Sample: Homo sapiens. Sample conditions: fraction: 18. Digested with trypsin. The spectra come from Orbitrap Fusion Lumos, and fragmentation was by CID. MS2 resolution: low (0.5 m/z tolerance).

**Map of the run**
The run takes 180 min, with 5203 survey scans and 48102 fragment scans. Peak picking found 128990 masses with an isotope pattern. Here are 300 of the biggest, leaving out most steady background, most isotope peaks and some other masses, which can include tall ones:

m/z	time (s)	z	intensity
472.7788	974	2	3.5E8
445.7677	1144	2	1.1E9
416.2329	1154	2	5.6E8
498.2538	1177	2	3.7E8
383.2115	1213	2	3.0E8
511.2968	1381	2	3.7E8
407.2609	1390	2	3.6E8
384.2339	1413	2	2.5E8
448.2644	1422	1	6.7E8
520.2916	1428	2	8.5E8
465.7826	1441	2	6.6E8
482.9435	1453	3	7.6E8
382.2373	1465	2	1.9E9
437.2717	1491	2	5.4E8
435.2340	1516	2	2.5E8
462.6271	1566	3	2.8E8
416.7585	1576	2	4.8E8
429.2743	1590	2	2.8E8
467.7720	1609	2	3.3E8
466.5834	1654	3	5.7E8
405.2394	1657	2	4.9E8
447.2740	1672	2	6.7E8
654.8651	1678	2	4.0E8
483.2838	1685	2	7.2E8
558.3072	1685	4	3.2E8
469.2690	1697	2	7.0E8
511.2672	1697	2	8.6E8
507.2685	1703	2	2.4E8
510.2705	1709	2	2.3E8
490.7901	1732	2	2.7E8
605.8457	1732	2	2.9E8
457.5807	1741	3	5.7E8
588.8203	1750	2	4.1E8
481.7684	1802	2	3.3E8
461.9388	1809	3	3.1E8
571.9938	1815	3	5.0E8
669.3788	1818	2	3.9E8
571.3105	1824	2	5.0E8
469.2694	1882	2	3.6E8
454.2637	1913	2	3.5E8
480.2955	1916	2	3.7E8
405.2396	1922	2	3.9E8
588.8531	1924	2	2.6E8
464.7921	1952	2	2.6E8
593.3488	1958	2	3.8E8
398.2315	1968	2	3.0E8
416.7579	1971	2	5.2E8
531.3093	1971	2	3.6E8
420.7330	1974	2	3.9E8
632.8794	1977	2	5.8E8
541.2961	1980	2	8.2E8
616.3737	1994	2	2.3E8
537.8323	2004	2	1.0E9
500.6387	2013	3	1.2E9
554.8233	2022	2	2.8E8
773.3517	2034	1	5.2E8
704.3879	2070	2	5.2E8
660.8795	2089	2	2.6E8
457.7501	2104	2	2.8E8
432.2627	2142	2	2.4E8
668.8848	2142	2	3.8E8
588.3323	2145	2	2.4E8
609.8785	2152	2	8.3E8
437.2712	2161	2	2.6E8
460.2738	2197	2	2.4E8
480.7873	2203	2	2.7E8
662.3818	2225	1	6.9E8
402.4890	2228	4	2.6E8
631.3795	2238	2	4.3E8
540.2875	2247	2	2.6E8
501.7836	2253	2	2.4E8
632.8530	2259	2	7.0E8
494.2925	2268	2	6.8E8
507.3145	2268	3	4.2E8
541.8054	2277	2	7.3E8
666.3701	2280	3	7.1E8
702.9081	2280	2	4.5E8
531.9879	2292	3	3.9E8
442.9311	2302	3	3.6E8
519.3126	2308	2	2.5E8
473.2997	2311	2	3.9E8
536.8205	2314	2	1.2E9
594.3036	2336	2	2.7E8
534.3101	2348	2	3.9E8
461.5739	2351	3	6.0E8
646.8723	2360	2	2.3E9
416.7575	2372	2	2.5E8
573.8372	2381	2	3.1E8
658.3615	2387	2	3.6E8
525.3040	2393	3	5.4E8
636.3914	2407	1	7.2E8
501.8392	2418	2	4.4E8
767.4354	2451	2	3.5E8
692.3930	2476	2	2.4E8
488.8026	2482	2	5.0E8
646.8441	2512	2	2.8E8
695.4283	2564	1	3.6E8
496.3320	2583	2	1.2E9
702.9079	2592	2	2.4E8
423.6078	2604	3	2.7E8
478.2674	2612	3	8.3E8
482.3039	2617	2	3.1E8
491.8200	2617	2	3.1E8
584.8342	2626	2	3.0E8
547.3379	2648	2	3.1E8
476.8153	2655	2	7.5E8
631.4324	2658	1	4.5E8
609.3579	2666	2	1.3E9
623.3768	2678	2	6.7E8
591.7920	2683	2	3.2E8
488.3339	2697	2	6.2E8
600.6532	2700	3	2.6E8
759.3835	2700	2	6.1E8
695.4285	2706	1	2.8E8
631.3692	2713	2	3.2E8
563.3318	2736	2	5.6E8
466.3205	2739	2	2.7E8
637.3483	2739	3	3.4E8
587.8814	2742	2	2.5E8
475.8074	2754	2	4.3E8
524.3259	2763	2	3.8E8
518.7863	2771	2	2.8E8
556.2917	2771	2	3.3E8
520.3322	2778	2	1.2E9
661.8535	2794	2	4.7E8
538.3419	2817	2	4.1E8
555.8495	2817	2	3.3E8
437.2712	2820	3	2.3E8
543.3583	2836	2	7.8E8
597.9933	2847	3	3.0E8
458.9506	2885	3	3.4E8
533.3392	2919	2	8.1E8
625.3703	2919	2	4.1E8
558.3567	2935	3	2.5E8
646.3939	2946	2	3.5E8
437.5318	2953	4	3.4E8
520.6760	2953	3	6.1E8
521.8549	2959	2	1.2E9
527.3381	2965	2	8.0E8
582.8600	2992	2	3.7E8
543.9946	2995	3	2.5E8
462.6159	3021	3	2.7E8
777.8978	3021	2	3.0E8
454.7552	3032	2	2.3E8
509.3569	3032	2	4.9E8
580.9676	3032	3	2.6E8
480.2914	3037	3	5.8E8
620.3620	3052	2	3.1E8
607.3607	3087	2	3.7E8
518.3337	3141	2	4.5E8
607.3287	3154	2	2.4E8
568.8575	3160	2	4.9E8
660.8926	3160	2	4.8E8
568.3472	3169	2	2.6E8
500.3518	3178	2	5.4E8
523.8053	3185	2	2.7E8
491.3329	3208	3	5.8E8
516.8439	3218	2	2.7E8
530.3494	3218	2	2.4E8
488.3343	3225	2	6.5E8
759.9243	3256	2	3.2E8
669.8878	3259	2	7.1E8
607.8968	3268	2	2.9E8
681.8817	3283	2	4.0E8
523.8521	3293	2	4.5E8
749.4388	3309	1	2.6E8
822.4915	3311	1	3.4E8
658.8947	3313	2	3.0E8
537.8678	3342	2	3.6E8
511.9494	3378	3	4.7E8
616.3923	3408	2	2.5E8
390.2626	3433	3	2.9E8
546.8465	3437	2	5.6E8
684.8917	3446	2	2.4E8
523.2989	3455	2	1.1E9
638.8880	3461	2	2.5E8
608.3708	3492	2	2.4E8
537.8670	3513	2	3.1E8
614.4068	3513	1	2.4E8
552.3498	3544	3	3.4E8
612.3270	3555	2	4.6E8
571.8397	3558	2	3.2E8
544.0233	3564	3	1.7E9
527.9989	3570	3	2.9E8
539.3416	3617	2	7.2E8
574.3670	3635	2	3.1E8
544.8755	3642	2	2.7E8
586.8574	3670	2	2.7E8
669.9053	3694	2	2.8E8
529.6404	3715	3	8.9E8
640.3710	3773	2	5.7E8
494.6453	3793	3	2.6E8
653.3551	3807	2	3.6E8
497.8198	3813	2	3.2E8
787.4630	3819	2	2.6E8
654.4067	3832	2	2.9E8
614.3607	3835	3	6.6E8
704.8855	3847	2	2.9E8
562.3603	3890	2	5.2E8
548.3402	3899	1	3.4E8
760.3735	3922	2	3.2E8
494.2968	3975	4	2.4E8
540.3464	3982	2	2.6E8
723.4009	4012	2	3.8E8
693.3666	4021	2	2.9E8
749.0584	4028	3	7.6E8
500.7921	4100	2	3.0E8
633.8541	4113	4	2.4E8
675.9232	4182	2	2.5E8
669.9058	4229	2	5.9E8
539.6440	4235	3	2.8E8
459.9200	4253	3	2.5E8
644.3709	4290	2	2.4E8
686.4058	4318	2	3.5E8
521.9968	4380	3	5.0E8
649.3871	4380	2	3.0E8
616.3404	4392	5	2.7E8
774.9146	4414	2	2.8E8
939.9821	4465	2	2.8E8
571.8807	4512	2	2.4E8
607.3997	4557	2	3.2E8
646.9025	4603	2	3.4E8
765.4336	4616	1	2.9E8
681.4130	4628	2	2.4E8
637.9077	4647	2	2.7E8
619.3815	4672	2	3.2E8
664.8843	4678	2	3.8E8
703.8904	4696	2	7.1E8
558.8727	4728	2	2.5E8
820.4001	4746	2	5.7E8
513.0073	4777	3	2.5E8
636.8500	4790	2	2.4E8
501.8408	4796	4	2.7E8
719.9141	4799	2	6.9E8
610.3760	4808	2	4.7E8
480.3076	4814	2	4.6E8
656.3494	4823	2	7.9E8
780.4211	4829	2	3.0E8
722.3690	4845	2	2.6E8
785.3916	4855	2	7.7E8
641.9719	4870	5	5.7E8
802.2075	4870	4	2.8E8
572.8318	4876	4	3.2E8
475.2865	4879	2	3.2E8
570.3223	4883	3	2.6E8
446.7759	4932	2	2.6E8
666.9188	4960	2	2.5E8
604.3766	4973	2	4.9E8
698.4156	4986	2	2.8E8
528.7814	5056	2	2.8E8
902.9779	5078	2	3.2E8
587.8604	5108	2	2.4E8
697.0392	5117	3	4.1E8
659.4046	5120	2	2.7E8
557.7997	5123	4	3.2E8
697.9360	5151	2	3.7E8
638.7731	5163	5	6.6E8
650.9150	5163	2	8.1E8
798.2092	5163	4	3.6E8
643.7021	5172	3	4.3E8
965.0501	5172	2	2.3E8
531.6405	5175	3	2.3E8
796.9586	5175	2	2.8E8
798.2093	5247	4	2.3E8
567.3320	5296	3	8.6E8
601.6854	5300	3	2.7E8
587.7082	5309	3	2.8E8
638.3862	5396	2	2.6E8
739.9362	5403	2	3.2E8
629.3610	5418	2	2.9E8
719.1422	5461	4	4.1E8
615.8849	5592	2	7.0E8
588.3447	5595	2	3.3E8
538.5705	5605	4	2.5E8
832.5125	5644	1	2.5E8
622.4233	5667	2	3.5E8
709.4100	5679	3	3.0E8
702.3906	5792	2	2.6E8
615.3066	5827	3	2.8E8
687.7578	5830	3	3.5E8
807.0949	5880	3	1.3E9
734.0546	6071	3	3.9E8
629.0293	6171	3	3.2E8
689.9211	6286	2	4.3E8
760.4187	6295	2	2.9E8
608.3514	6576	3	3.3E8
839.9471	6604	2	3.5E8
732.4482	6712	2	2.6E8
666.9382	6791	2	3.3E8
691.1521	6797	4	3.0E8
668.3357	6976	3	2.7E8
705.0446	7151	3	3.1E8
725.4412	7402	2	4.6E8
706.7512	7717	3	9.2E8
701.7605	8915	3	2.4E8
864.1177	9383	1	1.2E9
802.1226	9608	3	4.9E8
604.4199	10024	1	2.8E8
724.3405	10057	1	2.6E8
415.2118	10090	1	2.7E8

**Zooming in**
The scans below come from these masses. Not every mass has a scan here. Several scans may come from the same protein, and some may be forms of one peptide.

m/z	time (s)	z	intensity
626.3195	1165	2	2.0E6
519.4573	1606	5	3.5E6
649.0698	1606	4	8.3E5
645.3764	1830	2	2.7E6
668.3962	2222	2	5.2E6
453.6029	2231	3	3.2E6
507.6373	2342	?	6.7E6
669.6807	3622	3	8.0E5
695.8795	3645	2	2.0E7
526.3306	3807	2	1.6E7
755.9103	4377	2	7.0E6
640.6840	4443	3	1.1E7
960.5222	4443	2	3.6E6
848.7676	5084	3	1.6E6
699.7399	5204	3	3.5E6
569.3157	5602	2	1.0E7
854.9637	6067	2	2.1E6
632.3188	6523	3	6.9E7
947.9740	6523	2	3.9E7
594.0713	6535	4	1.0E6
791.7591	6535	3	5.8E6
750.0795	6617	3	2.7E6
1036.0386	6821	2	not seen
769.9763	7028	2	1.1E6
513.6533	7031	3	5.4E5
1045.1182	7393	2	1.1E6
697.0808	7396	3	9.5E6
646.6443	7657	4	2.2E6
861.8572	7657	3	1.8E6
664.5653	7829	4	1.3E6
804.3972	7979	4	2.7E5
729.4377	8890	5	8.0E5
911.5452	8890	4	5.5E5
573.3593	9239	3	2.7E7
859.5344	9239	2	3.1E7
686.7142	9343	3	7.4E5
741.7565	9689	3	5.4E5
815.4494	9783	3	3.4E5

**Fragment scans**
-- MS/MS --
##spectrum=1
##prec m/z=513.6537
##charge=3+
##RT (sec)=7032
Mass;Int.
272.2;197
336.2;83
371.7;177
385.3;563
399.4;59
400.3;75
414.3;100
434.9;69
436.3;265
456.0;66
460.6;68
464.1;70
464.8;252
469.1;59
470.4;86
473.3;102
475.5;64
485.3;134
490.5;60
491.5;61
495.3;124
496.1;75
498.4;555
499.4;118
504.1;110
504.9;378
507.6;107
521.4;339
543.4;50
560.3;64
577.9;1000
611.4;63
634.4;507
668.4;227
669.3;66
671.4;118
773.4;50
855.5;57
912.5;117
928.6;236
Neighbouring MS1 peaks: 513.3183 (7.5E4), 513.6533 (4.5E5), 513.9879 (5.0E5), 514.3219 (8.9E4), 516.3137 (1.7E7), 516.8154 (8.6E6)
Fragment assignments: b9++ 577.9, y3 385.3, y4 498.4, b10++ 634.4, b8++ 521.4, b6++ 436.3, b7++ 464.8, b7 928.6, y6 668.4, y2 272.2, b5++ 371.7, b4 671.4, y4 13C 499.4, y8++ 434.9, y6 13C 669.3, y5 611.4, y7++ 399.4, b3 543.4
Putative IDs: {"[TMT6plex]-SILQAEGILLPR": "99%"}
Source protein: Inositol hexakisphosphate and diphosphoinositol-pentakisphosphate kinase 2 (PPIP5K2, O43314)

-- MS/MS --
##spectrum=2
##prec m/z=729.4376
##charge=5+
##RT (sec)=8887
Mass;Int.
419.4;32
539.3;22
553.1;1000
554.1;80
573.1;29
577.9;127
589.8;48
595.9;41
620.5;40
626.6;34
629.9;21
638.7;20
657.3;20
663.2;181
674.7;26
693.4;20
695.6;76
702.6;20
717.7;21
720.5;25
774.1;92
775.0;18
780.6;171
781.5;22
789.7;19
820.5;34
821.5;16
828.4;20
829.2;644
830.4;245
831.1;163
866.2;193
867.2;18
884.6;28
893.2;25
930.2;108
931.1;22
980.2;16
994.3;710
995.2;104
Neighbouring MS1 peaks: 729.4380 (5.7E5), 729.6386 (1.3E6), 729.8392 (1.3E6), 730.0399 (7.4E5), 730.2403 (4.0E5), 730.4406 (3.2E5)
Fragment assignments: b16++ 994.3, y11++ 829.2, b14++ 866.2, y10++ 780.6, b15++ 930.2, b12++ 774.1, y5 820.5, b6-H2O 884.6, y12++ 893.2, y2 539.3, y5 13C 821.5
Putative IDs: {"[TMT6plex]-VLLFSLPHPEALLAQQPPDAVK[TMT6plex]PAIYK[TMT6plex]": "99%"}
Source protein: General transcription factor 3C polypeptide 2 (GTF3C2, Q8WUA4)

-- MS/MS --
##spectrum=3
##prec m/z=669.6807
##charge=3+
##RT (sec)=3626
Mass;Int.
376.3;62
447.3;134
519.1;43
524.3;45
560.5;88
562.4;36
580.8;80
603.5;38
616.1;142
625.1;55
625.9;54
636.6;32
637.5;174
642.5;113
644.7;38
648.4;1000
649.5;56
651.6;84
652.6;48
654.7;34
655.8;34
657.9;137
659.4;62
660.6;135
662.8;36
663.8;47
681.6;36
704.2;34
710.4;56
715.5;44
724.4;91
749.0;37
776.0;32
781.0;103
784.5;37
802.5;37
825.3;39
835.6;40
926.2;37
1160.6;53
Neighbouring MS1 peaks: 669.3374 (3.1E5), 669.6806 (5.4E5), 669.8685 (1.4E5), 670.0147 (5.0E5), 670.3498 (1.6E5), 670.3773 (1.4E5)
Fragment assignments: y2 447.3, b11++ 781.0, b10++ 724.4, y3 560.5, y1 376.3, b8-H2O++ 603.5, y5 784.5, b9++ 655.8
Putative IDs: {"[TMT6plex]-IEEMEM[Oxidation]TNSHLAK[TMT6plex]": "45%", "[TMT6plex]-IEEM[Oxidation]EMTNSHLAK[TMT6plex]": "45%"}
Source protein: Leucine-rich repeat flightless-interacting protein 2 (LRRFIP2, Q9Y608)

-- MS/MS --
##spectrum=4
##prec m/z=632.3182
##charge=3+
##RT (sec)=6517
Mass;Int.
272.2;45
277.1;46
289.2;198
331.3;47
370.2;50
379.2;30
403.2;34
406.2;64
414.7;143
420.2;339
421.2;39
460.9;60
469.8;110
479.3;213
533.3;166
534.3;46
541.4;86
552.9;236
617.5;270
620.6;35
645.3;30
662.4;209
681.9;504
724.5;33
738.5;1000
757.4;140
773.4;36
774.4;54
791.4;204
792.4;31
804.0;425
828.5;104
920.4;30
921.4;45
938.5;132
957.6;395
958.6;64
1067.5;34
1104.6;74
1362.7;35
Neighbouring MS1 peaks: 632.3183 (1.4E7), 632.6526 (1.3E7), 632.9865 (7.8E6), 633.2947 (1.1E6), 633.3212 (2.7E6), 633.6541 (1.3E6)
Fragment assignments: b11++ 738.5, b10++ 681.9, b12++ 804.0, b7 957.6, y3 420.2, b9++ 617.5, b8++ 552.9, b7++ 479.3, y5 662.4, y6 791.4, y2 289.2, y4 533.3, b6++ 414.7, b5 757.4, y7 938.5, y7++ 469.8, b6 828.5, b3 541.4, b8 1104.6, b7 13C 958.6, y7-H2O++ 460.9, b1 331.3, y7-NH3 921.4, y2-NH3 272.2, y3 13C 421.2, y6-H2O 773.4, b10 1362.7, y3-NH3 403.2, y8 1067.5, y6 13C 792.4, b5++ 379.2, y7-H2O 920.4, y5-NH3 645.3
Putative IDs: {"[TMT6plex]-TPLSEAEFEEIMNR": "99%"}
Source protein: Cleavage and polyadenylation specificity factor subunit 6 (CPSF6, Q16630)

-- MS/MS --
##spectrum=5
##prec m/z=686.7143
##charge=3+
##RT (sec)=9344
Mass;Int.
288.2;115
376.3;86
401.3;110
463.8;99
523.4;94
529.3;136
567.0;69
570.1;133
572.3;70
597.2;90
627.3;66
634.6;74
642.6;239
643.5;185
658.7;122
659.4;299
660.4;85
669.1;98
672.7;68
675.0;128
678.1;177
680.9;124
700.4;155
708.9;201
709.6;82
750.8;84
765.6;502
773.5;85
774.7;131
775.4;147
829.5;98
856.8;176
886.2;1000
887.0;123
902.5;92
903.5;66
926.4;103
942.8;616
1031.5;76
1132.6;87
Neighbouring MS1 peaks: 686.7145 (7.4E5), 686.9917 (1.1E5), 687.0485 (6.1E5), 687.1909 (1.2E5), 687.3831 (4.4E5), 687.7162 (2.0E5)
Fragment assignments: b14++ 886.2, b15++ 942.8, b12++ 765.6, b4 659.4, b11++ 708.9, y12++ 700.4, y4 529.3, precursor-H2O+++ 680.9, y2 288.2, y3 401.3, b7 926.4, b13++ 829.5, y7 902.5, y9 1132.6, y6 773.5, b4 13C 660.4, y8 1031.5, b10-H2O++ 634.6, y9++ 567.0, y7 13C 903.5
Putative IDs: {"[TMT6plex]-VGLC[Carbamidomethyl]PGLTEEMIQLLR": "99%"}
Source protein: DNA repair protein RAD51 homolog 4 (RAD51D, O75771)

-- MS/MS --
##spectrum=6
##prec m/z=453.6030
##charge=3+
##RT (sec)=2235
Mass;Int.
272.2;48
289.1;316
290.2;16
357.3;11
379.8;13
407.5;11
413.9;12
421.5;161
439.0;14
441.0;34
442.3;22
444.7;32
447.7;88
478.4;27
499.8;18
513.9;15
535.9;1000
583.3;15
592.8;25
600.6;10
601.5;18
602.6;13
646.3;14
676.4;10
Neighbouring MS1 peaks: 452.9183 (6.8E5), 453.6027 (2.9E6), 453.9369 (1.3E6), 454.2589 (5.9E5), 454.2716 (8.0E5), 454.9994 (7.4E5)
Fragment assignments: b7++ 535.9, y2 289.1, precursor-H2O+++ 447.7, y2-NH3 272.2, b8++ 592.8
Putative IDs: {"[TMT6plex]-RTIIIEDNR": "99%"}
Source protein: Mitochondrial import inner membrane translocase subunit Tim21 (TIMM21, Q9BVV7)

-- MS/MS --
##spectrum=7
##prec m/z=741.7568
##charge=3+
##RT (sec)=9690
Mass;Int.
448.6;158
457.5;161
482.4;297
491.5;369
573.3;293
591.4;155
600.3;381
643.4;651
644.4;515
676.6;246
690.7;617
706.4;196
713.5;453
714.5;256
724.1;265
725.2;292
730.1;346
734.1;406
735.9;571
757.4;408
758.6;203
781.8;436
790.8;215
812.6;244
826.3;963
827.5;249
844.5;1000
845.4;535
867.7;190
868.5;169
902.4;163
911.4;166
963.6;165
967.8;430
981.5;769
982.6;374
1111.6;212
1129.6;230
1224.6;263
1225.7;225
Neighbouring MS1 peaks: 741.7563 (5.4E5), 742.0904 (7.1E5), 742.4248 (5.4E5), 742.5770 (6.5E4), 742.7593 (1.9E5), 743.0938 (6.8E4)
Fragment assignments: y8 844.5, b14++ 826.3, y9 981.5, b11++ 690.7, precursor-H2O+++ 735.9, y8 13C 845.4, y6 644.4, b5 713.5, y7 757.4, b12++ 734.1, b4 600.3, y9 13C 982.6, y9++ 491.5, y9-H2O++ 482.4, y5 573.3, b5 13C 714.5, y15++ 812.6, b9 1129.6, b13++ 790.8, b9-H2O 1111.6, y7 13C 758.6, b15-H2O++ 867.7, y9-H2O 963.6, y11++ 591.4
Putative IDs: {"[TMT6plex]-ALADILSESLHSLATSLPR": "99%"}
Source protein: TELO2-interacting protein 1 homolog (TTI1, O43156)

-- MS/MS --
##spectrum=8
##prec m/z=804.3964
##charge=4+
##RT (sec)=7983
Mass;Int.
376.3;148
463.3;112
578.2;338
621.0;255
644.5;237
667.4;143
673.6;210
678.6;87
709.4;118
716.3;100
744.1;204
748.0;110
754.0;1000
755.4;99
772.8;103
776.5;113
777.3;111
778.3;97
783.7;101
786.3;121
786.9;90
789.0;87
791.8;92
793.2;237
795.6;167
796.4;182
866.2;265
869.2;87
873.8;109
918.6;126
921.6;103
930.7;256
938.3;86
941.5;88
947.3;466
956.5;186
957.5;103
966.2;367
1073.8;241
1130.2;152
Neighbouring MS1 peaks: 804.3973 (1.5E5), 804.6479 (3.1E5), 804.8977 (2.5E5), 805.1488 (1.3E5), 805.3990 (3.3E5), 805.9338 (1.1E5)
Fragment assignments: b16++ 966.2, y3 578.2, b14++ 866.2, b15++ 930.7, b18++ 1073.8, b12++ 744.1, y6 956.5, y5 796.4, b19++ 1130.2, y1 376.3, y4 709.4, y2 463.3, b15-H2O++ 921.6, y6 13C 957.5, y10++ 678.6
Putative IDs: {"[TMT6plex]-VTASHPFMTAVDLMEASQLC[Carbamidomethyl]SMDSK[TMT6plex]": "90%"}
Source protein: Origin recognition complex subunit 4 (ORC4, O43929)

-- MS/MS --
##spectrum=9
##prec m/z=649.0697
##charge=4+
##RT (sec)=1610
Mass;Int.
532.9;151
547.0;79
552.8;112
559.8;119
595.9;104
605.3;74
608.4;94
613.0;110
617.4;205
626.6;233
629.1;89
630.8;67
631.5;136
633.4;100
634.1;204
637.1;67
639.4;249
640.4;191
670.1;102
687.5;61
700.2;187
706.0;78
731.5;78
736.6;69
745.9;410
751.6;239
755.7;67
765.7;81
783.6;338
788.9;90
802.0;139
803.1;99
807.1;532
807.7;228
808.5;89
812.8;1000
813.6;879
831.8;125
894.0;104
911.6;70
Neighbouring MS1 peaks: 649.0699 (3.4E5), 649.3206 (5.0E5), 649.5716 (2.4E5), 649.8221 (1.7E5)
Fragment assignments: b16+++ 807.1, y16+++ or b14+++ 745.9, b15+++ 783.6, y11++ 751.6, y8++ 532.9, y9++ 613.0, y10++ 670.1, y6-NH3 633.4, b9++ 765.7, b6++ 547.0, y13++ 911.6
Putative IDs: {"[TMT6plex]-EREQC[Carbamidomethyl]C[Carbamidomethyl]YNC[Carbamidomethyl]GK[TMT6plex]PGHLAR": "99%"}
Source protein: CCHC-type zinc finger nucleic acid binding protein (CNBP, P62633)

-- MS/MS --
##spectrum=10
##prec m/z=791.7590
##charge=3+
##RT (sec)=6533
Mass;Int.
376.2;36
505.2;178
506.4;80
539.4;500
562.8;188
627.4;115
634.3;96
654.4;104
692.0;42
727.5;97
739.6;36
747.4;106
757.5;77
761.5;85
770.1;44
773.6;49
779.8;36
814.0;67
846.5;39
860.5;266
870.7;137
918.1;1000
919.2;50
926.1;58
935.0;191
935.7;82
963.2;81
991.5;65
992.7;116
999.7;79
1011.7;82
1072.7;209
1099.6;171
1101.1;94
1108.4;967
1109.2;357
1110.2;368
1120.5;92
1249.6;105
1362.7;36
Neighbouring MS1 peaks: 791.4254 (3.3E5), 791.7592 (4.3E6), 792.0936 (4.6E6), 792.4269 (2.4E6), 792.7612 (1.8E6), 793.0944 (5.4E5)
Fragment assignments: b11++ 918.1, y2 539.4, b5 or b10++ 860.5, y11++ 935.0, y5++ 562.8, b2 505.2, y10++ 870.7, y12++ 992.7, y6++ 627.4, b4 747.4, b8 1249.6, y3 654.4, b3 634.3, b7 1120.5, y4 1011.7, b12++ 999.7, y8++ 757.5, y9++ 814.0, b6 991.5, y11-H2O++ 926.1, y7++ 692.0, b9 1362.7, y1 376.2
Putative IDs: {"[TMT6plex]-C[Carbamidomethyl]DEILMEEIK[TMT6plex]DYK[TMT6plex]": "99%"}
Source protein: E3 ubiquitin-protein ligase BRE1A (RNF20, Q5VTR2)

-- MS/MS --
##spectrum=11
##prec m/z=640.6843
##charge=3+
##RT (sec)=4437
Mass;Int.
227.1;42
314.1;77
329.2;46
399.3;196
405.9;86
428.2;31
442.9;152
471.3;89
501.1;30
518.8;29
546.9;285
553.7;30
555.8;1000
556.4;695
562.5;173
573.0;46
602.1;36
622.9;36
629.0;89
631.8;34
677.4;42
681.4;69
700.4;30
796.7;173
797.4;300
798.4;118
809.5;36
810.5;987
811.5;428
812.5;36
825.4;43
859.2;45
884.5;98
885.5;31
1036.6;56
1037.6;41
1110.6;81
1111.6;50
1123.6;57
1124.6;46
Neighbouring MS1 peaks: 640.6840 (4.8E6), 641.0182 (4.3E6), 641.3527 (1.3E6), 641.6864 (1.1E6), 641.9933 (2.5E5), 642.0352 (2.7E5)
Fragment assignments: y11++ 555.8, b5 810.5, y5 556.4, b5 13C 811.5, y8 797.4, y11-H2O++ 546.9, y8++ 399.3, b8++ 562.5, b13++ 796.7, y9++ 442.9, y8 13C 798.4, y9 884.5, b2 471.3, b5++ 405.9, y11 1110.6, b4 681.4, b8 1123.6, b7 1036.6, y11 13C 1111.6, y3 329.2, b8 13C 1124.6, b7 13C 1037.6, y4 428.2, y9 13C 885.5, y7 700.4
Putative IDs: {"[TMT6plex]-QLPLEPESPSGQVGPR": "99%"}
Source protein: MAP7 domain-containing protein 1 (MAP7D1, Q3KQU3)

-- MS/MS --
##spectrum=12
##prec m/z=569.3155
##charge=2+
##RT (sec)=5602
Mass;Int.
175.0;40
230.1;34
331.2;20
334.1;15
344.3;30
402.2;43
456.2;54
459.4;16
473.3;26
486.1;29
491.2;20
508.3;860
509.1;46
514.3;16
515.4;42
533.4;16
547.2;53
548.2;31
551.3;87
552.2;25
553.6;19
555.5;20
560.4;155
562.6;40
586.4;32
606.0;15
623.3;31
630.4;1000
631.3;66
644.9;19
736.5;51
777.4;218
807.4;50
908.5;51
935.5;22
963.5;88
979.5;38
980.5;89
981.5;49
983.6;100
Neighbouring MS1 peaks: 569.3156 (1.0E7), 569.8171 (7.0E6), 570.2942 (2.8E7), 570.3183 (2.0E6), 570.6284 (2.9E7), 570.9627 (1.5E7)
Fragment assignments: b4 630.4, y3 508.3, b5 777.4, precursor-H2O++ 560.4, b6 963.5, b4 13C 631.3, y5 736.5, y6 807.4, b2 402.2, b3 515.4, y1 175.0, y4 623.3, y2-NH3 344.3, a6 935.5, b1 331.2, y3-NH3 491.2
Putative IDs: {"[TMT6plex]-TALDFWR": "99%"}
Source protein: Torsin-1B (TOR1B, O14657)

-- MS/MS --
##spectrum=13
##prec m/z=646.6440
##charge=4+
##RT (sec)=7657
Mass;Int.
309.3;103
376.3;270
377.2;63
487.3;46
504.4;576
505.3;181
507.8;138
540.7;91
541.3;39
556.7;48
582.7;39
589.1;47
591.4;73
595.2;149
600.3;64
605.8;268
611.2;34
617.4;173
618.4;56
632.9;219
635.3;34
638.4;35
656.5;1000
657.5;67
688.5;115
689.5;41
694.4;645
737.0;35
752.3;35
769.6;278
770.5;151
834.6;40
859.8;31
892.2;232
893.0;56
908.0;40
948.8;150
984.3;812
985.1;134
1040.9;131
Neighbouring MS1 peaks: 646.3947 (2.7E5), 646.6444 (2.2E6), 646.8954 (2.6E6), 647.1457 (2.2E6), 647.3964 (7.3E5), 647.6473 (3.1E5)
Fragment assignments: b4 656.5, b14++ 984.3, y2 504.4, b5 769.6, y1 376.3, y12+++ 605.8, b12++ 892.2, y2 13C 505.3, y3 617.4, b5 13C 770.5, b13++ 948.8, b15++ 1040.9, y4 688.5, y3++ 309.3, b8++ 540.7, b9++ 591.4, b4 13C 657.5, y1 13C 377.2, y3 13C 618.4, y2-NH3 487.3, y4 13C 689.5, b11++ 834.6, y12++ 908.0, b4-H2O 638.4, y11++ 859.8
Putative IDs: {"[TMT6plex]-LALELPDVTK[TMT6plex]EDLAIQK[TMT6plex]": "99%"}
Source protein: Regulator of microtubule dynamics protein 3 (RMDN3, Q96TC7)

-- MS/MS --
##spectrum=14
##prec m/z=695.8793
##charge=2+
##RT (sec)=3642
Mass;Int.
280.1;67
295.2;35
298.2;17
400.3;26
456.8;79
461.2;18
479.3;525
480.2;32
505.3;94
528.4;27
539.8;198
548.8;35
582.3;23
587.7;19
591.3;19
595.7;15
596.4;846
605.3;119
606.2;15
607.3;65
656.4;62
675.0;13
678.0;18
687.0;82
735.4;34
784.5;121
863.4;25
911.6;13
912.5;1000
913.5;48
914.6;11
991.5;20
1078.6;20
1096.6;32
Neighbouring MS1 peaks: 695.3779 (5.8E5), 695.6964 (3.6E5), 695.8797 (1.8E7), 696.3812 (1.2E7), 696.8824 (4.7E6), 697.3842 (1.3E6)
Fragment assignments: b7 912.5, y4 479.3, b6 784.5, precursor-H2O++ 687.0, y5 607.3, b5 656.4, b7 13C 913.5, y2 295.2, y6 735.4, b9 1096.6, y4 13C 480.2, b3 528.4, b2 400.3, y8 863.4, b9-H2O 1078.6
Putative IDs: {"[TMT6plex]-AVQGAQQPSLY": "99%"}
Source protein: Protein flightless-1 homolog (FLII, Q13045)

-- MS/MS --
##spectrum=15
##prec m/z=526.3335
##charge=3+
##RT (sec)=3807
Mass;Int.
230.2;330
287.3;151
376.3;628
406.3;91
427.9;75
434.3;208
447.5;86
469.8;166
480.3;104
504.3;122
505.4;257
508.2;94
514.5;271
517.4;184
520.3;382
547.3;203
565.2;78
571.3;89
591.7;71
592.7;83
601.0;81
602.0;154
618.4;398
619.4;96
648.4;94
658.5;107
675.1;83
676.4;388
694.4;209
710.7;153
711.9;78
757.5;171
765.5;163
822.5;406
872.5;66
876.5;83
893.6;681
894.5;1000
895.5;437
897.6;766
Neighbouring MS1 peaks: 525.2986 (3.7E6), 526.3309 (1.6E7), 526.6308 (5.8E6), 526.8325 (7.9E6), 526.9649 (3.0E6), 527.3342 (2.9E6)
Fragment assignments: no ion series assigned
Putative IDs: no reliable match

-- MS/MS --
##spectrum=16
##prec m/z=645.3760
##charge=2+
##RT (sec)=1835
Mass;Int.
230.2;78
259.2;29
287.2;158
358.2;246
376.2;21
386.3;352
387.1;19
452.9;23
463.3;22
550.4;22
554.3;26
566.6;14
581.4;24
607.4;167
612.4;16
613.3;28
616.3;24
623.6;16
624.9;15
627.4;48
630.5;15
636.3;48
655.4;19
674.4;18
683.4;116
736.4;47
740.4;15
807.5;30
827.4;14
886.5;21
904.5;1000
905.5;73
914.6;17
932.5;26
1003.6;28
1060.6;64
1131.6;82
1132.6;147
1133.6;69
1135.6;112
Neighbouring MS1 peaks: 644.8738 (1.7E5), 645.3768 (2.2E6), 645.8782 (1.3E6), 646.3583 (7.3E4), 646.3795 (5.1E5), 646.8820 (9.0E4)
Fragment assignments: y7 904.5, b2 386.3, a2 or y1-H2O 358.2, y4 607.4, b1 287.2, b5 683.4, y7 13C 905.5, precursor-H2O++ 636.3, y5 736.4, y6 807.5, a1 259.2, y8 1003.6, b4 554.3, y7++ 452.9, y3 550.4, y2 463.3, y1 376.2, b8 914.6, b6 740.4, b7 827.4
Putative IDs: {"[TMT6plex]-GVPAEGSSK[TMT6plex]": "99%"}
Source protein: Uncharacterized protein C15orf39 (C15orf39, Q6ZRI6)

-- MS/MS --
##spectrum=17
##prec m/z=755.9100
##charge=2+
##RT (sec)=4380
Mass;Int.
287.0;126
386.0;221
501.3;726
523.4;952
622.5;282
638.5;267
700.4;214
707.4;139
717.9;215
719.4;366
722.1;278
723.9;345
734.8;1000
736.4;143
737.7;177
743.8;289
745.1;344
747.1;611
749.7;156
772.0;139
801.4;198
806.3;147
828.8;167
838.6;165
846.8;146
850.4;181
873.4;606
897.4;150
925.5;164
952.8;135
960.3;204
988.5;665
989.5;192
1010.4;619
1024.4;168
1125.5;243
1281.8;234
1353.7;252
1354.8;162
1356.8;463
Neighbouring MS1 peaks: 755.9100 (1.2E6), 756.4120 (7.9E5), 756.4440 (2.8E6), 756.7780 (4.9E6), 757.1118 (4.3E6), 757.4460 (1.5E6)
Fragment assignments: y2 523.4, b3 501.3, b8 988.5, y7 1010.4, precursor-H2O++ 747.1, b7 873.4, y3 638.5, y8 1125.5, b8 13C 989.5, y6 897.4, y4-NH3 736.4, b1 287.0
Putative IDs: {"[TMT6plex]-GVDLSGN[Deamidated]DFK[TMT6plex]": "98%"}
Source protein: Protein flightless-1 homolog (FLII, Q13045)

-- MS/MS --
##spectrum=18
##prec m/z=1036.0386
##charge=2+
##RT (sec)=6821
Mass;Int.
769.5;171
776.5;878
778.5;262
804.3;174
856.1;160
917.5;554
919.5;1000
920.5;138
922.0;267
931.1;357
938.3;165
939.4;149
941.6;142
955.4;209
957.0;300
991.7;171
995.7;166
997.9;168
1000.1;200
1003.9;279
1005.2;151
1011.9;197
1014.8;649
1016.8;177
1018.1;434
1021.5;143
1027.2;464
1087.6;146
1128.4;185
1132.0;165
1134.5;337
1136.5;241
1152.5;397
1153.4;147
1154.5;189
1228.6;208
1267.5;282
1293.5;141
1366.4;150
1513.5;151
Fragment assignments: no ion series assigned
Putative IDs: unknown

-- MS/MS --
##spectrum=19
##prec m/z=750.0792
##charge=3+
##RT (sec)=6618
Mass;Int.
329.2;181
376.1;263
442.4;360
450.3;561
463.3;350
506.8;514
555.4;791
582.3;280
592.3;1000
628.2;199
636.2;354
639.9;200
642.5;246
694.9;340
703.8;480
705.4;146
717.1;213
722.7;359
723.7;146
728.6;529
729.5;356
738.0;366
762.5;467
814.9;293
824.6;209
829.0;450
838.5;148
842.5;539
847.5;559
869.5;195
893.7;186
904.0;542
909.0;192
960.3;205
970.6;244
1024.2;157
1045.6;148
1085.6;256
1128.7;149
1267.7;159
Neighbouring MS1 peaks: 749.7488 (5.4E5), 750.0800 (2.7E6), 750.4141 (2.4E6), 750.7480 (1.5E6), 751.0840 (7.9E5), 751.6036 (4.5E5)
Fragment assignments: y3 592.3, b3 555.4, y6++ 450.3, y13++ 847.5, y14++ 904.0, b6 842.5, y7++ 506.8, y10++ 703.8, y5 762.5, b13++ 829.0, b2 442.4, y2 463.3, y8++ 582.3, y1 376.1, b8 1085.6, b4 642.5, b7 970.6, b6-H2O 824.6, y15++ 960.3, y9++ 639.9, b14++ 893.7, b1 329.2, y13-H2O++ 838.5, y4 705.4
Putative IDs: {"[TMT6plex]-VLISSLQDC[Trioxidation]LHGIESK[TMT6plex]": "90%"}
Source protein: Cleavage and polyadenylation specificity factor subunit 6 (CPSF6, Q16630)

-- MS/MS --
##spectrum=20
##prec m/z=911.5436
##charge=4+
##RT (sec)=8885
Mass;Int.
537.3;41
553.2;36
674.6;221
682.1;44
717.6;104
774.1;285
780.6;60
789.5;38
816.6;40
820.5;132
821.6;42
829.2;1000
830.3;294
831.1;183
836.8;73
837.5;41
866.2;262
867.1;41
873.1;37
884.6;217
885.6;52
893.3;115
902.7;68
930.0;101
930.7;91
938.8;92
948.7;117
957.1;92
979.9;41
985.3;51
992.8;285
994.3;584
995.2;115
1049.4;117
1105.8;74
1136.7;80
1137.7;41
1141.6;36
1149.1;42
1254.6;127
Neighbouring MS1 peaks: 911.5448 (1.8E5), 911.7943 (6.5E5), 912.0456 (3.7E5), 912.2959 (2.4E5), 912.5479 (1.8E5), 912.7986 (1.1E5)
Same neutral mass as scan 2, in a different charge state and at about the same time. Shared peaks include scan 2's b12++, b14++, b15++, b16++, y5, y10++, y11++ and y12++.
Fragment assignments: y11++ 829.2, b16++ 994.3, y14++ 992.8, b12++ 774.1, b14++ 866.2, y8++ or a4 674.6, b6-H2O 884.6, y5 820.5, y19++ 1254.6, y15++ 1049.4, y12++ 893.3, b11++ 717.6, b15++ 930.0, y13++ 957.1, b8 1136.7, y19+++ 836.8, b6 902.7, y10++ 780.6, b6-H2O 13C 885.6, b16-H2O++ 985.3, b10++ 682.1, y5 13C 821.6, b3-H2O 537.3, b8 13C 1137.7, b5 789.5
Putative IDs: {"[TMT6plex]-VLLFSLPHPEALLAQQPPDAVK[TMT6plex]PAIYK[TMT6plex]": "99%"}
Source protein: General transcription factor 3C polypeptide 2 (GTF3C2, Q8WUA4)

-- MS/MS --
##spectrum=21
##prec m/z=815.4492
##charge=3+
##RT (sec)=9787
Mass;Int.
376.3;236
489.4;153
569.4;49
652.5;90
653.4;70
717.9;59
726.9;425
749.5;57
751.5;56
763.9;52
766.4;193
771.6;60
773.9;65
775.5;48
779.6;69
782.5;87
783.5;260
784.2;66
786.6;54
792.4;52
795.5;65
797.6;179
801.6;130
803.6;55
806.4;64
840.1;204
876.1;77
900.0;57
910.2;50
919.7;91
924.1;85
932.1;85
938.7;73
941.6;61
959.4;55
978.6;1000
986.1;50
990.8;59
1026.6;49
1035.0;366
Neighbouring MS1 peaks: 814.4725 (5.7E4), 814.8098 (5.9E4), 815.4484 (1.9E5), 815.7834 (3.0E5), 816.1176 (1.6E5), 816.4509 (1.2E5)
Fragment assignments: b15++ 978.6, b11++ 726.9, b16++ 1035.0, b12++ 783.5, y1 376.3, b13++ 840.1, y4 766.4, y2 489.4, y3 652.5, b11-H2O++ 717.9, y4-NH3 749.5
Putative IDs: {"[TMT6plex]-STTTAEDIEQFLLNYLK[TMT6plex]": "90%"}
Source protein: TELO2-interacting protein 1 homolog (TTI1, O43156)

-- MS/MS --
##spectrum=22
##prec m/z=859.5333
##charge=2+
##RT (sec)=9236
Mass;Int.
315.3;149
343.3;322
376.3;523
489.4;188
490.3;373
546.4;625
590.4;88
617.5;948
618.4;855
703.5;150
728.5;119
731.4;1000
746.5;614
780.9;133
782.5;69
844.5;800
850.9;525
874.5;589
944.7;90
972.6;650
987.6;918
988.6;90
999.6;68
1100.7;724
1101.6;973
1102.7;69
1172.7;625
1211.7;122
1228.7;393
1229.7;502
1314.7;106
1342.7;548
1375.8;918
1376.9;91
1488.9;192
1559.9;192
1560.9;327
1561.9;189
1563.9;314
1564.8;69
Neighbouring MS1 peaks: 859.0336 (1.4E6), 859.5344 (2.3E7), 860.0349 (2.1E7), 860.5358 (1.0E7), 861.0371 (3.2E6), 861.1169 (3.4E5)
Fragment assignments: b4 731.4, b7 1101.6, y3 617.5, y6 987.6, y9 1375.8, b5 844.5, b6 972.6, y4 746.5, y5 874.5, b9 1342.7, precursor-H2O++ 850.9, y1 376.3, b8 1229.7, b1 343.3, y2 489.4, a4 703.5, a1 315.3, b8-H2O 1211.7, y4-H2O 728.5, a9 1314.7, y9 13C 1376.9, y6 13C 988.6, a6 944.7, b7 13C 1102.7
Putative IDs: {"[TMT6plex]-IIQFIQEQLK[TMT6plex]": "99%"}
Source protein: von Willebrand factor A domain-containing protein 3B (VWA3B, Q502W6)

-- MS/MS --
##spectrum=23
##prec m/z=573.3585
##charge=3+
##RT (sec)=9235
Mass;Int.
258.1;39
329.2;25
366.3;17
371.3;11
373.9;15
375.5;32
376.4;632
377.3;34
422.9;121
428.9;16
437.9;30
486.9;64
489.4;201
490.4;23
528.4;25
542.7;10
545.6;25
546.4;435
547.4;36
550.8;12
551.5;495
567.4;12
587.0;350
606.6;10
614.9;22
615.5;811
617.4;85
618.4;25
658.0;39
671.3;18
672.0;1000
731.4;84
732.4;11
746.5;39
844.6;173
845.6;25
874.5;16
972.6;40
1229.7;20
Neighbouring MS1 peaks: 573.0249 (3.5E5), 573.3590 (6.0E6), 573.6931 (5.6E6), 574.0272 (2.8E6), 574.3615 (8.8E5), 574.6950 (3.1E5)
The same neutral mass as scan 22, at another charge and at about the same time. Recurring here: that scan's b5, b6, b8, y1, y2, y3, y4 and y5.
Fragment assignments: b9++ 672.0, b8++ 615.5, y1 376.4, b7++ 551.5, y2 489.4, b5 844.6, b5++ 422.9, y3 617.4, b4 731.4, b6++ 486.9, b6 972.6, y4 746.5, y1 13C 377.3, y5++ 437.9, y3 13C 618.4, b5 13C 845.6, y2 13C 490.4, b8 1229.7, y5 874.5, b4 13C 732.4
Putative IDs: {"[TMT6plex]-IIQFIQEQLK[TMT6plex]": "99%"}
Source protein: von Willebrand factor A domain-containing protein 3B (VWA3B, Q502W6)

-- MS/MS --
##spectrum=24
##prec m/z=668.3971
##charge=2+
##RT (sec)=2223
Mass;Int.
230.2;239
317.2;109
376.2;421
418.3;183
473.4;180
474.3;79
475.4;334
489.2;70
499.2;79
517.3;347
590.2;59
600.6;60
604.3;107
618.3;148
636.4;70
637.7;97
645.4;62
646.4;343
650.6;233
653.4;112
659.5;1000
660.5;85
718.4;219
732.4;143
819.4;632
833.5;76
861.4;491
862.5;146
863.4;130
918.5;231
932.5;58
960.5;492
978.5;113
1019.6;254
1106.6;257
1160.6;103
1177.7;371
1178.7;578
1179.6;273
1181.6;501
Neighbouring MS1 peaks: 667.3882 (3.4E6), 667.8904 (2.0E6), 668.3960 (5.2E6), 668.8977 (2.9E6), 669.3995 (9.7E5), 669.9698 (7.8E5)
Fragment assignments: precursor-H2O++ 659.5, y5 819.4, b7 960.5, b6 861.4, y1 376.2, b3 517.3, y2 475.4, y7 1019.6, y6 918.5, y4 718.4, b2 418.3, b4 618.3, b6 13C 862.5, b5 732.4, b1 317.2, y3 604.3, b3-H2O 499.2, a6 833.5, a3 489.2, a4 590.2, a7 932.5
Putative IDs: {"[TMT6plex]-STVTNEVK[TMT6plex]": "99%"}
Source protein: Histone-lysine N-methyltransferase 2C (KMT2C, Q8NEZ4)

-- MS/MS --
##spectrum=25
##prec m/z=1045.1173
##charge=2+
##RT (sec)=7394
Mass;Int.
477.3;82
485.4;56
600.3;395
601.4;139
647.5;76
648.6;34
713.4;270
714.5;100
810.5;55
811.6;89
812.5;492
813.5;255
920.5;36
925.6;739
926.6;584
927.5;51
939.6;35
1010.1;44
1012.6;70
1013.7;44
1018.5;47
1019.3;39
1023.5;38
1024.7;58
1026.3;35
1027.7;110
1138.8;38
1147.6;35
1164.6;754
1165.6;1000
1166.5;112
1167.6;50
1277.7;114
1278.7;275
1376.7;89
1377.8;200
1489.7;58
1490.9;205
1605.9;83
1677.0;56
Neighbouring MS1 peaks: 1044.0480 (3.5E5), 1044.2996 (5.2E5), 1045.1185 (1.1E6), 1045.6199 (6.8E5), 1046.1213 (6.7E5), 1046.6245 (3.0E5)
Fragment assignments: y8 1164.6, b7 925.6, b6 812.5, b4 600.3, b5 713.4, b6 13C 813.5, b4 13C 601.4, y9 1277.7, b5 13C 714.5, y10 1376.7, y2 477.3, y4 647.5, b3 485.4, y5 810.5, y6 939.6, y8-NH3 1147.6, y4 13C 648.6
Putative IDs: {"[TMT6plex]-ALADIVIPQEYGITK[TMT6plex]": "99%"}
Source protein: Inositol hexakisphosphate and diphosphoinositol-pentakisphosphate kinase 2 (PPIP5K2, O43314)

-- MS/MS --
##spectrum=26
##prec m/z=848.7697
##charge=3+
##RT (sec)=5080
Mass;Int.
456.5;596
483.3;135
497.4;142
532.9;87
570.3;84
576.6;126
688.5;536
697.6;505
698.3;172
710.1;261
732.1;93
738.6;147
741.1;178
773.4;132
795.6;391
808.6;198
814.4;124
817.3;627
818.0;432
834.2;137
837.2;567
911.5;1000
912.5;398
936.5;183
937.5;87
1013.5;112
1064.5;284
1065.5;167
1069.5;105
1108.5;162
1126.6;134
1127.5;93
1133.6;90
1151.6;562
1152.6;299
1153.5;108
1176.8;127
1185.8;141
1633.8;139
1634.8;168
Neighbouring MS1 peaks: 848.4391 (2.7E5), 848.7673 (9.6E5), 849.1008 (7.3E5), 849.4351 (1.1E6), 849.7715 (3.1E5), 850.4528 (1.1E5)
Fragment assignments: y8 911.5, b15++ 817.3, y8++ 456.5, b9 1151.6, y14-H2O++ 688.5, y14++ 697.6, y8 13C 912.5, b9 13C 1152.6, b8 1064.5, b12++ 710.1, b15-H2O++ 808.6, b6 936.5, y15++ 741.1, b15 13C 1634.8, b8 13C 1065.5, y11-H2O 1108.5, b13++ 738.6, b7++ 497.4, b22++ 1185.8, b15 1633.8, y11 1126.6, b5 773.4, b22-H2O++ 1176.8, y7 814.4, y10 1069.5, y11 13C 1127.5, y15-H2O++ 732.1, b9-H2O 1133.6, b8++ 532.9, b6 13C 937.5
Putative IDs: {"[TMT6plex]-DDLSLYGASPGLGGTPPSQNNVR": "90%"}
Source protein: Uncharacterized protein C15orf39 (C15orf39, Q6ZRI6)

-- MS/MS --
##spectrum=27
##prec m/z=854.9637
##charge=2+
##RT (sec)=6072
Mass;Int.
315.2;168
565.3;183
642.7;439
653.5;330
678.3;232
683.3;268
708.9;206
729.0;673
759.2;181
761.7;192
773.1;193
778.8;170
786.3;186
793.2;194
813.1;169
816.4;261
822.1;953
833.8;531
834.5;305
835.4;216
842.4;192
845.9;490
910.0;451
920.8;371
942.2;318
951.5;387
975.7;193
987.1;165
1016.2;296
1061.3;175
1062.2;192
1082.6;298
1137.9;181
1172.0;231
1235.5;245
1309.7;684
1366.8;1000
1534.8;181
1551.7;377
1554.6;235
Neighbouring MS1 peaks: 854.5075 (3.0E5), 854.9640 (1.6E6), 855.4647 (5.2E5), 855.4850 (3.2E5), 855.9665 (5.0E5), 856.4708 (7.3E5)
Fragment assignments: y12 1366.8, y11 1309.7, precursor-H2O++ 845.9, y7 834.5, y7-H2O 816.4, b9 1235.5, b5 761.7, b12 1534.8, a1 315.2
Putative IDs: {"[TMT6plex]-IGPYTNFVNIGER": "99%"}
Source protein: Methionine synthase (MTR, Q99707)

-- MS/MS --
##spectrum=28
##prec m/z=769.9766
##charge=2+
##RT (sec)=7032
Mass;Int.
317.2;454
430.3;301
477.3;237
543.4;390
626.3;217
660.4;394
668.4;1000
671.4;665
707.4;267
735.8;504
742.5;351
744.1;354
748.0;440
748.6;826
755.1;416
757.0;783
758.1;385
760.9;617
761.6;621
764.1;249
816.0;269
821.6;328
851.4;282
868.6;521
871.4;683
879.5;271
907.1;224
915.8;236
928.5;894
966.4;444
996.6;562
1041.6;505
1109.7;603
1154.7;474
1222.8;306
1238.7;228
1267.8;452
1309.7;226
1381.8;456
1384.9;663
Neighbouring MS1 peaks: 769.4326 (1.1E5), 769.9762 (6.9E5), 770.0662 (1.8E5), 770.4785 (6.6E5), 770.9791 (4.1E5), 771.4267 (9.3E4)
Same neutral mass as scan 1, in a different charge state and at about the same time. Shared peaks include that scan's b3, b4, b7 and y6.
Fragment assignments: y6 668.4, b7 928.5, b6 871.4, b4 671.4, precursor-H2O++ 760.9, y10 1109.7, y9 996.6, y8 868.6, b8 1041.6, b9 1154.7, b1 317.2, b10 1267.8, b3 543.4, b5 742.5, y11 1222.8, b2 430.3
Putative IDs: {"[TMT6plex]-SILQAEGILLPR": "99%"}
Source protein: Inositol hexakisphosphate and diphosphoinositol-pentakisphosphate kinase 2 (PPIP5K2, O43314)

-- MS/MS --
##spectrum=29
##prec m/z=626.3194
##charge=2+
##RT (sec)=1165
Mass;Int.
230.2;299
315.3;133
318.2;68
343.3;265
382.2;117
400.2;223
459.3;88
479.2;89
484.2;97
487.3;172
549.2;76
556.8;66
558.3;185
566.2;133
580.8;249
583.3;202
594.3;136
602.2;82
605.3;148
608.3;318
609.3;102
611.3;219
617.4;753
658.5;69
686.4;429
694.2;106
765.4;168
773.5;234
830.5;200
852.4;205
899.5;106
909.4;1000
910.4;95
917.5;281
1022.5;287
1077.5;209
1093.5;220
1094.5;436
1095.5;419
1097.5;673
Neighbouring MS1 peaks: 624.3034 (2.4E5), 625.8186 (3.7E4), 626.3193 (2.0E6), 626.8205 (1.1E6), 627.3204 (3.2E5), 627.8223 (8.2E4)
Fragment assignments: y9 909.4, precursor-H2O++ 617.4, b5 686.4, b8 917.5, b1 343.3, b6 773.5, b2 400.2, b9 1077.5, y8 852.4, b7 830.5, b4 558.3, b3 487.3, y7 765.4, a1 315.3, y5 566.2, b2-H2O 382.2, y6 694.2, b8-H2O 899.5, y9 13C 910.4, y4 479.2, a3 459.3, y5-NH3 549.2, a5 658.5, y2-NH3 318.2
Putative IDs: {"[TMT6plex]-LGSAQSGSC[Carbamidomethyl]R": "99%"}
Source protein: Methionine-R-sulfoxide reductase B3 (MSRB3, Q8IXL7)

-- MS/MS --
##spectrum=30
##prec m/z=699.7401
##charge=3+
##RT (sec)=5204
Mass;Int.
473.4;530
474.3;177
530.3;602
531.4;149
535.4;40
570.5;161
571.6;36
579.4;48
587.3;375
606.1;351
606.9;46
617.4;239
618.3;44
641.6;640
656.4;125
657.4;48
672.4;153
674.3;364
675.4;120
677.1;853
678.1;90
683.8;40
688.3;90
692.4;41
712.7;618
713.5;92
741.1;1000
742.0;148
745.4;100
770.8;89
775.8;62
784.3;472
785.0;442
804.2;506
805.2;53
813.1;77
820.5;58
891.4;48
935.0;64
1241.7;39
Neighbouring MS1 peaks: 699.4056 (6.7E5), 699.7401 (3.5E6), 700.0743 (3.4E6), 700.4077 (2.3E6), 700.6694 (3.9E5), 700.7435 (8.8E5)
Fragment assignments: b16++ 741.1, b14++ 677.1, b13++ 641.6, b15++ 712.7, y3 530.3, y2 473.4, b18-H2O++ 804.2, b17++ 784.3, y5 674.3, b12++ 606.1, y4 617.4, y2 13C 474.3, b11++ 570.5, y3 13C 531.4, y5-H2O 656.4, y5 13C 675.4, y6 745.4, b18++ 813.1, y4 13C 618.3
Putative IDs: {"[TMT6plex]-LAGASPATVAAAAAAGSGPK[TMT6plex]": "90%"}
Source protein: Protein flightless-1 homolog (FLII, Q13045)

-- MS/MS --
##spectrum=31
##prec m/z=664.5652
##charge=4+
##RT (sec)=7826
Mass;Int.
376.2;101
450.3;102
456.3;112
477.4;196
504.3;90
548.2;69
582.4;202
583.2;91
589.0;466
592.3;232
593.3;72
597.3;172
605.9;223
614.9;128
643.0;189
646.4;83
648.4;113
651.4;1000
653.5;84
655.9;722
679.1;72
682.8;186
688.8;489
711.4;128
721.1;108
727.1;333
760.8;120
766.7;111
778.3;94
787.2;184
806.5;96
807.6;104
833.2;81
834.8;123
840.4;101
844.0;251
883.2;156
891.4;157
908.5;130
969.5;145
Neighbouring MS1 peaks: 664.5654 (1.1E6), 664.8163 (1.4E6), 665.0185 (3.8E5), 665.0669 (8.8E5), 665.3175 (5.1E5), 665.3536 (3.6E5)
Fragment assignments: no ion series assigned
Putative IDs: unassigned

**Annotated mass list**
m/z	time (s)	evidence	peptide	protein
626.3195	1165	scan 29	[TMT6plex]-LGSAQSGSC[Carbamidomethyl]R	MSRB3
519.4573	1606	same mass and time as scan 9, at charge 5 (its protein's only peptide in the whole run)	[TMT6plex]-EREQC[Carbamidomethyl]C[Carbamidomethyl]YNC[Carbamidomethyl]GK[TMT6plex]PGHLAR	CNBP (rests on one peptide)
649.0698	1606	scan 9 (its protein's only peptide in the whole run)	[TMT6plex]-EREQC[Carbamidomethyl]C[Carbamidomethyl]YNC[Carbamidomethyl]GK[TMT6plex]PGHLAR	CNBP (rests on one peptide)
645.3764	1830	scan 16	[TMT6plex]-GVPAEGSSK[TMT6plex]	C15orf39
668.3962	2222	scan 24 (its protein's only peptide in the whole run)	[TMT6plex]-STVTNEVK[TMT6plex]	KMT2C (rests on one peptide)
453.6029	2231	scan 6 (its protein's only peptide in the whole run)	[TMT6plex]-RTIIIEDNR	TIMM21 (rests on one peptide)
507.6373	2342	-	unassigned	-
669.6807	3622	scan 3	[TMT6plex]-IEEMEM[Oxidation]TNSHLAK[TMT6plex] (site uncertain)	LRRFIP2
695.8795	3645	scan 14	[TMT6plex]-AVQGAQQPSLY	FLII
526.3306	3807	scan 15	unassigned	-
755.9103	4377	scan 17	[TMT6plex]-GVDLSGN[Deamidated]DFK[TMT6plex]	FLII
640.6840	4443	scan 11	[TMT6plex]-QLPLEPESPSGQVGPR	MAP7D1
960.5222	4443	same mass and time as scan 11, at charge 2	[TMT6plex]-QLPLEPESPSGQVGPR	MAP7D1
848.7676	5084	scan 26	[TMT6plex]-DDLSLYGASPGLGGTPPSQNNVR	C15orf39
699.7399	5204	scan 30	[TMT6plex]-LAGASPATVAAAAAAGSGPK[TMT6plex]	FLII
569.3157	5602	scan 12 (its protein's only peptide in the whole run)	[TMT6plex]-TALDFWR	TOR1B (rests on one peptide)
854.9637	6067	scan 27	[TMT6plex]-IGPYTNFVNIGER	MTR
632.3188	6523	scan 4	[TMT6plex]-TPLSEAEFEEIMNR	CPSF6
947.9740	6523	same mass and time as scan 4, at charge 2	[TMT6plex]-TPLSEAEFEEIMNR	CPSF6
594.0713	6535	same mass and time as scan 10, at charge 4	[TMT6plex]-C[Carbamidomethyl]DEILMEEIK[TMT6plex]DYK[TMT6plex]	RNF20
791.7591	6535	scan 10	[TMT6plex]-C[Carbamidomethyl]DEILMEEIK[TMT6plex]DYK[TMT6plex]	RNF20
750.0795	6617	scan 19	[TMT6plex]-VLISSLQDC[Trioxidation]LHGIESK[TMT6plex]	CPSF6
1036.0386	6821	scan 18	unassigned	-
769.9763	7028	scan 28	[TMT6plex]-SILQAEGILLPR	PPIP5K2
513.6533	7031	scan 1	[TMT6plex]-SILQAEGILLPR	PPIP5K2
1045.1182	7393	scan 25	[TMT6plex]-ALADIVIPQEYGITK[TMT6plex]	PPIP5K2
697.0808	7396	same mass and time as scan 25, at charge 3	[TMT6plex]-ALADIVIPQEYGITK[TMT6plex]	PPIP5K2
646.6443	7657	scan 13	[TMT6plex]-LALELPDVTK[TMT6plex]EDLAIQK[TMT6plex]	RMDN3
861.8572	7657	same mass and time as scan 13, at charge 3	[TMT6plex]-LALELPDVTK[TMT6plex]EDLAIQK[TMT6plex]	RMDN3
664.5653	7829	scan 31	unassigned	-
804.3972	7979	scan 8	[TMT6plex]-VTASHPFMTAVDLMEASQLC[Carbamidomethyl]SMDSK[TMT6plex]	ORC4
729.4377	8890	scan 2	[TMT6plex]-VLLFSLPHPEALLAQQPPDAVK[TMT6plex]PAIYK[TMT6plex]	GTF3C2
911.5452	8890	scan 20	[TMT6plex]-VLLFSLPHPEALLAQQPPDAVK[TMT6plex]PAIYK[TMT6plex]	GTF3C2
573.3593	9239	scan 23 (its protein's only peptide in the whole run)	[TMT6plex]-IIQFIQEQLK[TMT6plex]	VWA3B (rests on one peptide)
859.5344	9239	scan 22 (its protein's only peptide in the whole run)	[TMT6plex]-IIQFIQEQLK[TMT6plex]	VWA3B (rests on one peptide)
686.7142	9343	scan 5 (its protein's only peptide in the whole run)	[TMT6plex]-VGLC[Carbamidomethyl]PGLTEEMIQLLR	RAD51D (rests on one peptide)
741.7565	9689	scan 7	[TMT6plex]-ALADILSESLHSLATSLPR	TTI1
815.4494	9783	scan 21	[TMT6plex]-STTTAEDIEQFLLNYLK[TMT6plex]	TTI1

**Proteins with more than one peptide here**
- Scans 1, 25 and 28: 2 peptides of Inositol hexakisphosphate and diphosphoinositol-pentakisphosphate kinase 2 (PPIP5K2, O43314). These scans cover residues 139-150 and 754-768 of its 1243 residues.
- Scans 4 and 19: 2 peptides of Cleavage and polyadenylation specificity factor subunit 6 (CPSF6, Q16630). These scans cover residues 407-420 and 468-483 of its 551 residues.
- Scans 7 and 21: 2 peptides of TELO2-interacting protein 1 homolog (TTI1, O43156). These scans cover residues 369-387 and 802-818 of its 1089 residues.
- Scans 14, 17 and 30: 3 peptides of Protein flightless-1 homolog (FLII, Q13045). These scans cover residues 12-21, 402-421 and 1047-1057 of its 1269 residues.
- Scans 16 and 26: 2 peptides of Uncharacterized protein C15orf39 (C15orf39, Q6ZRI6). These scans cover residues 193-201 and 383-405 of its 1047 residues.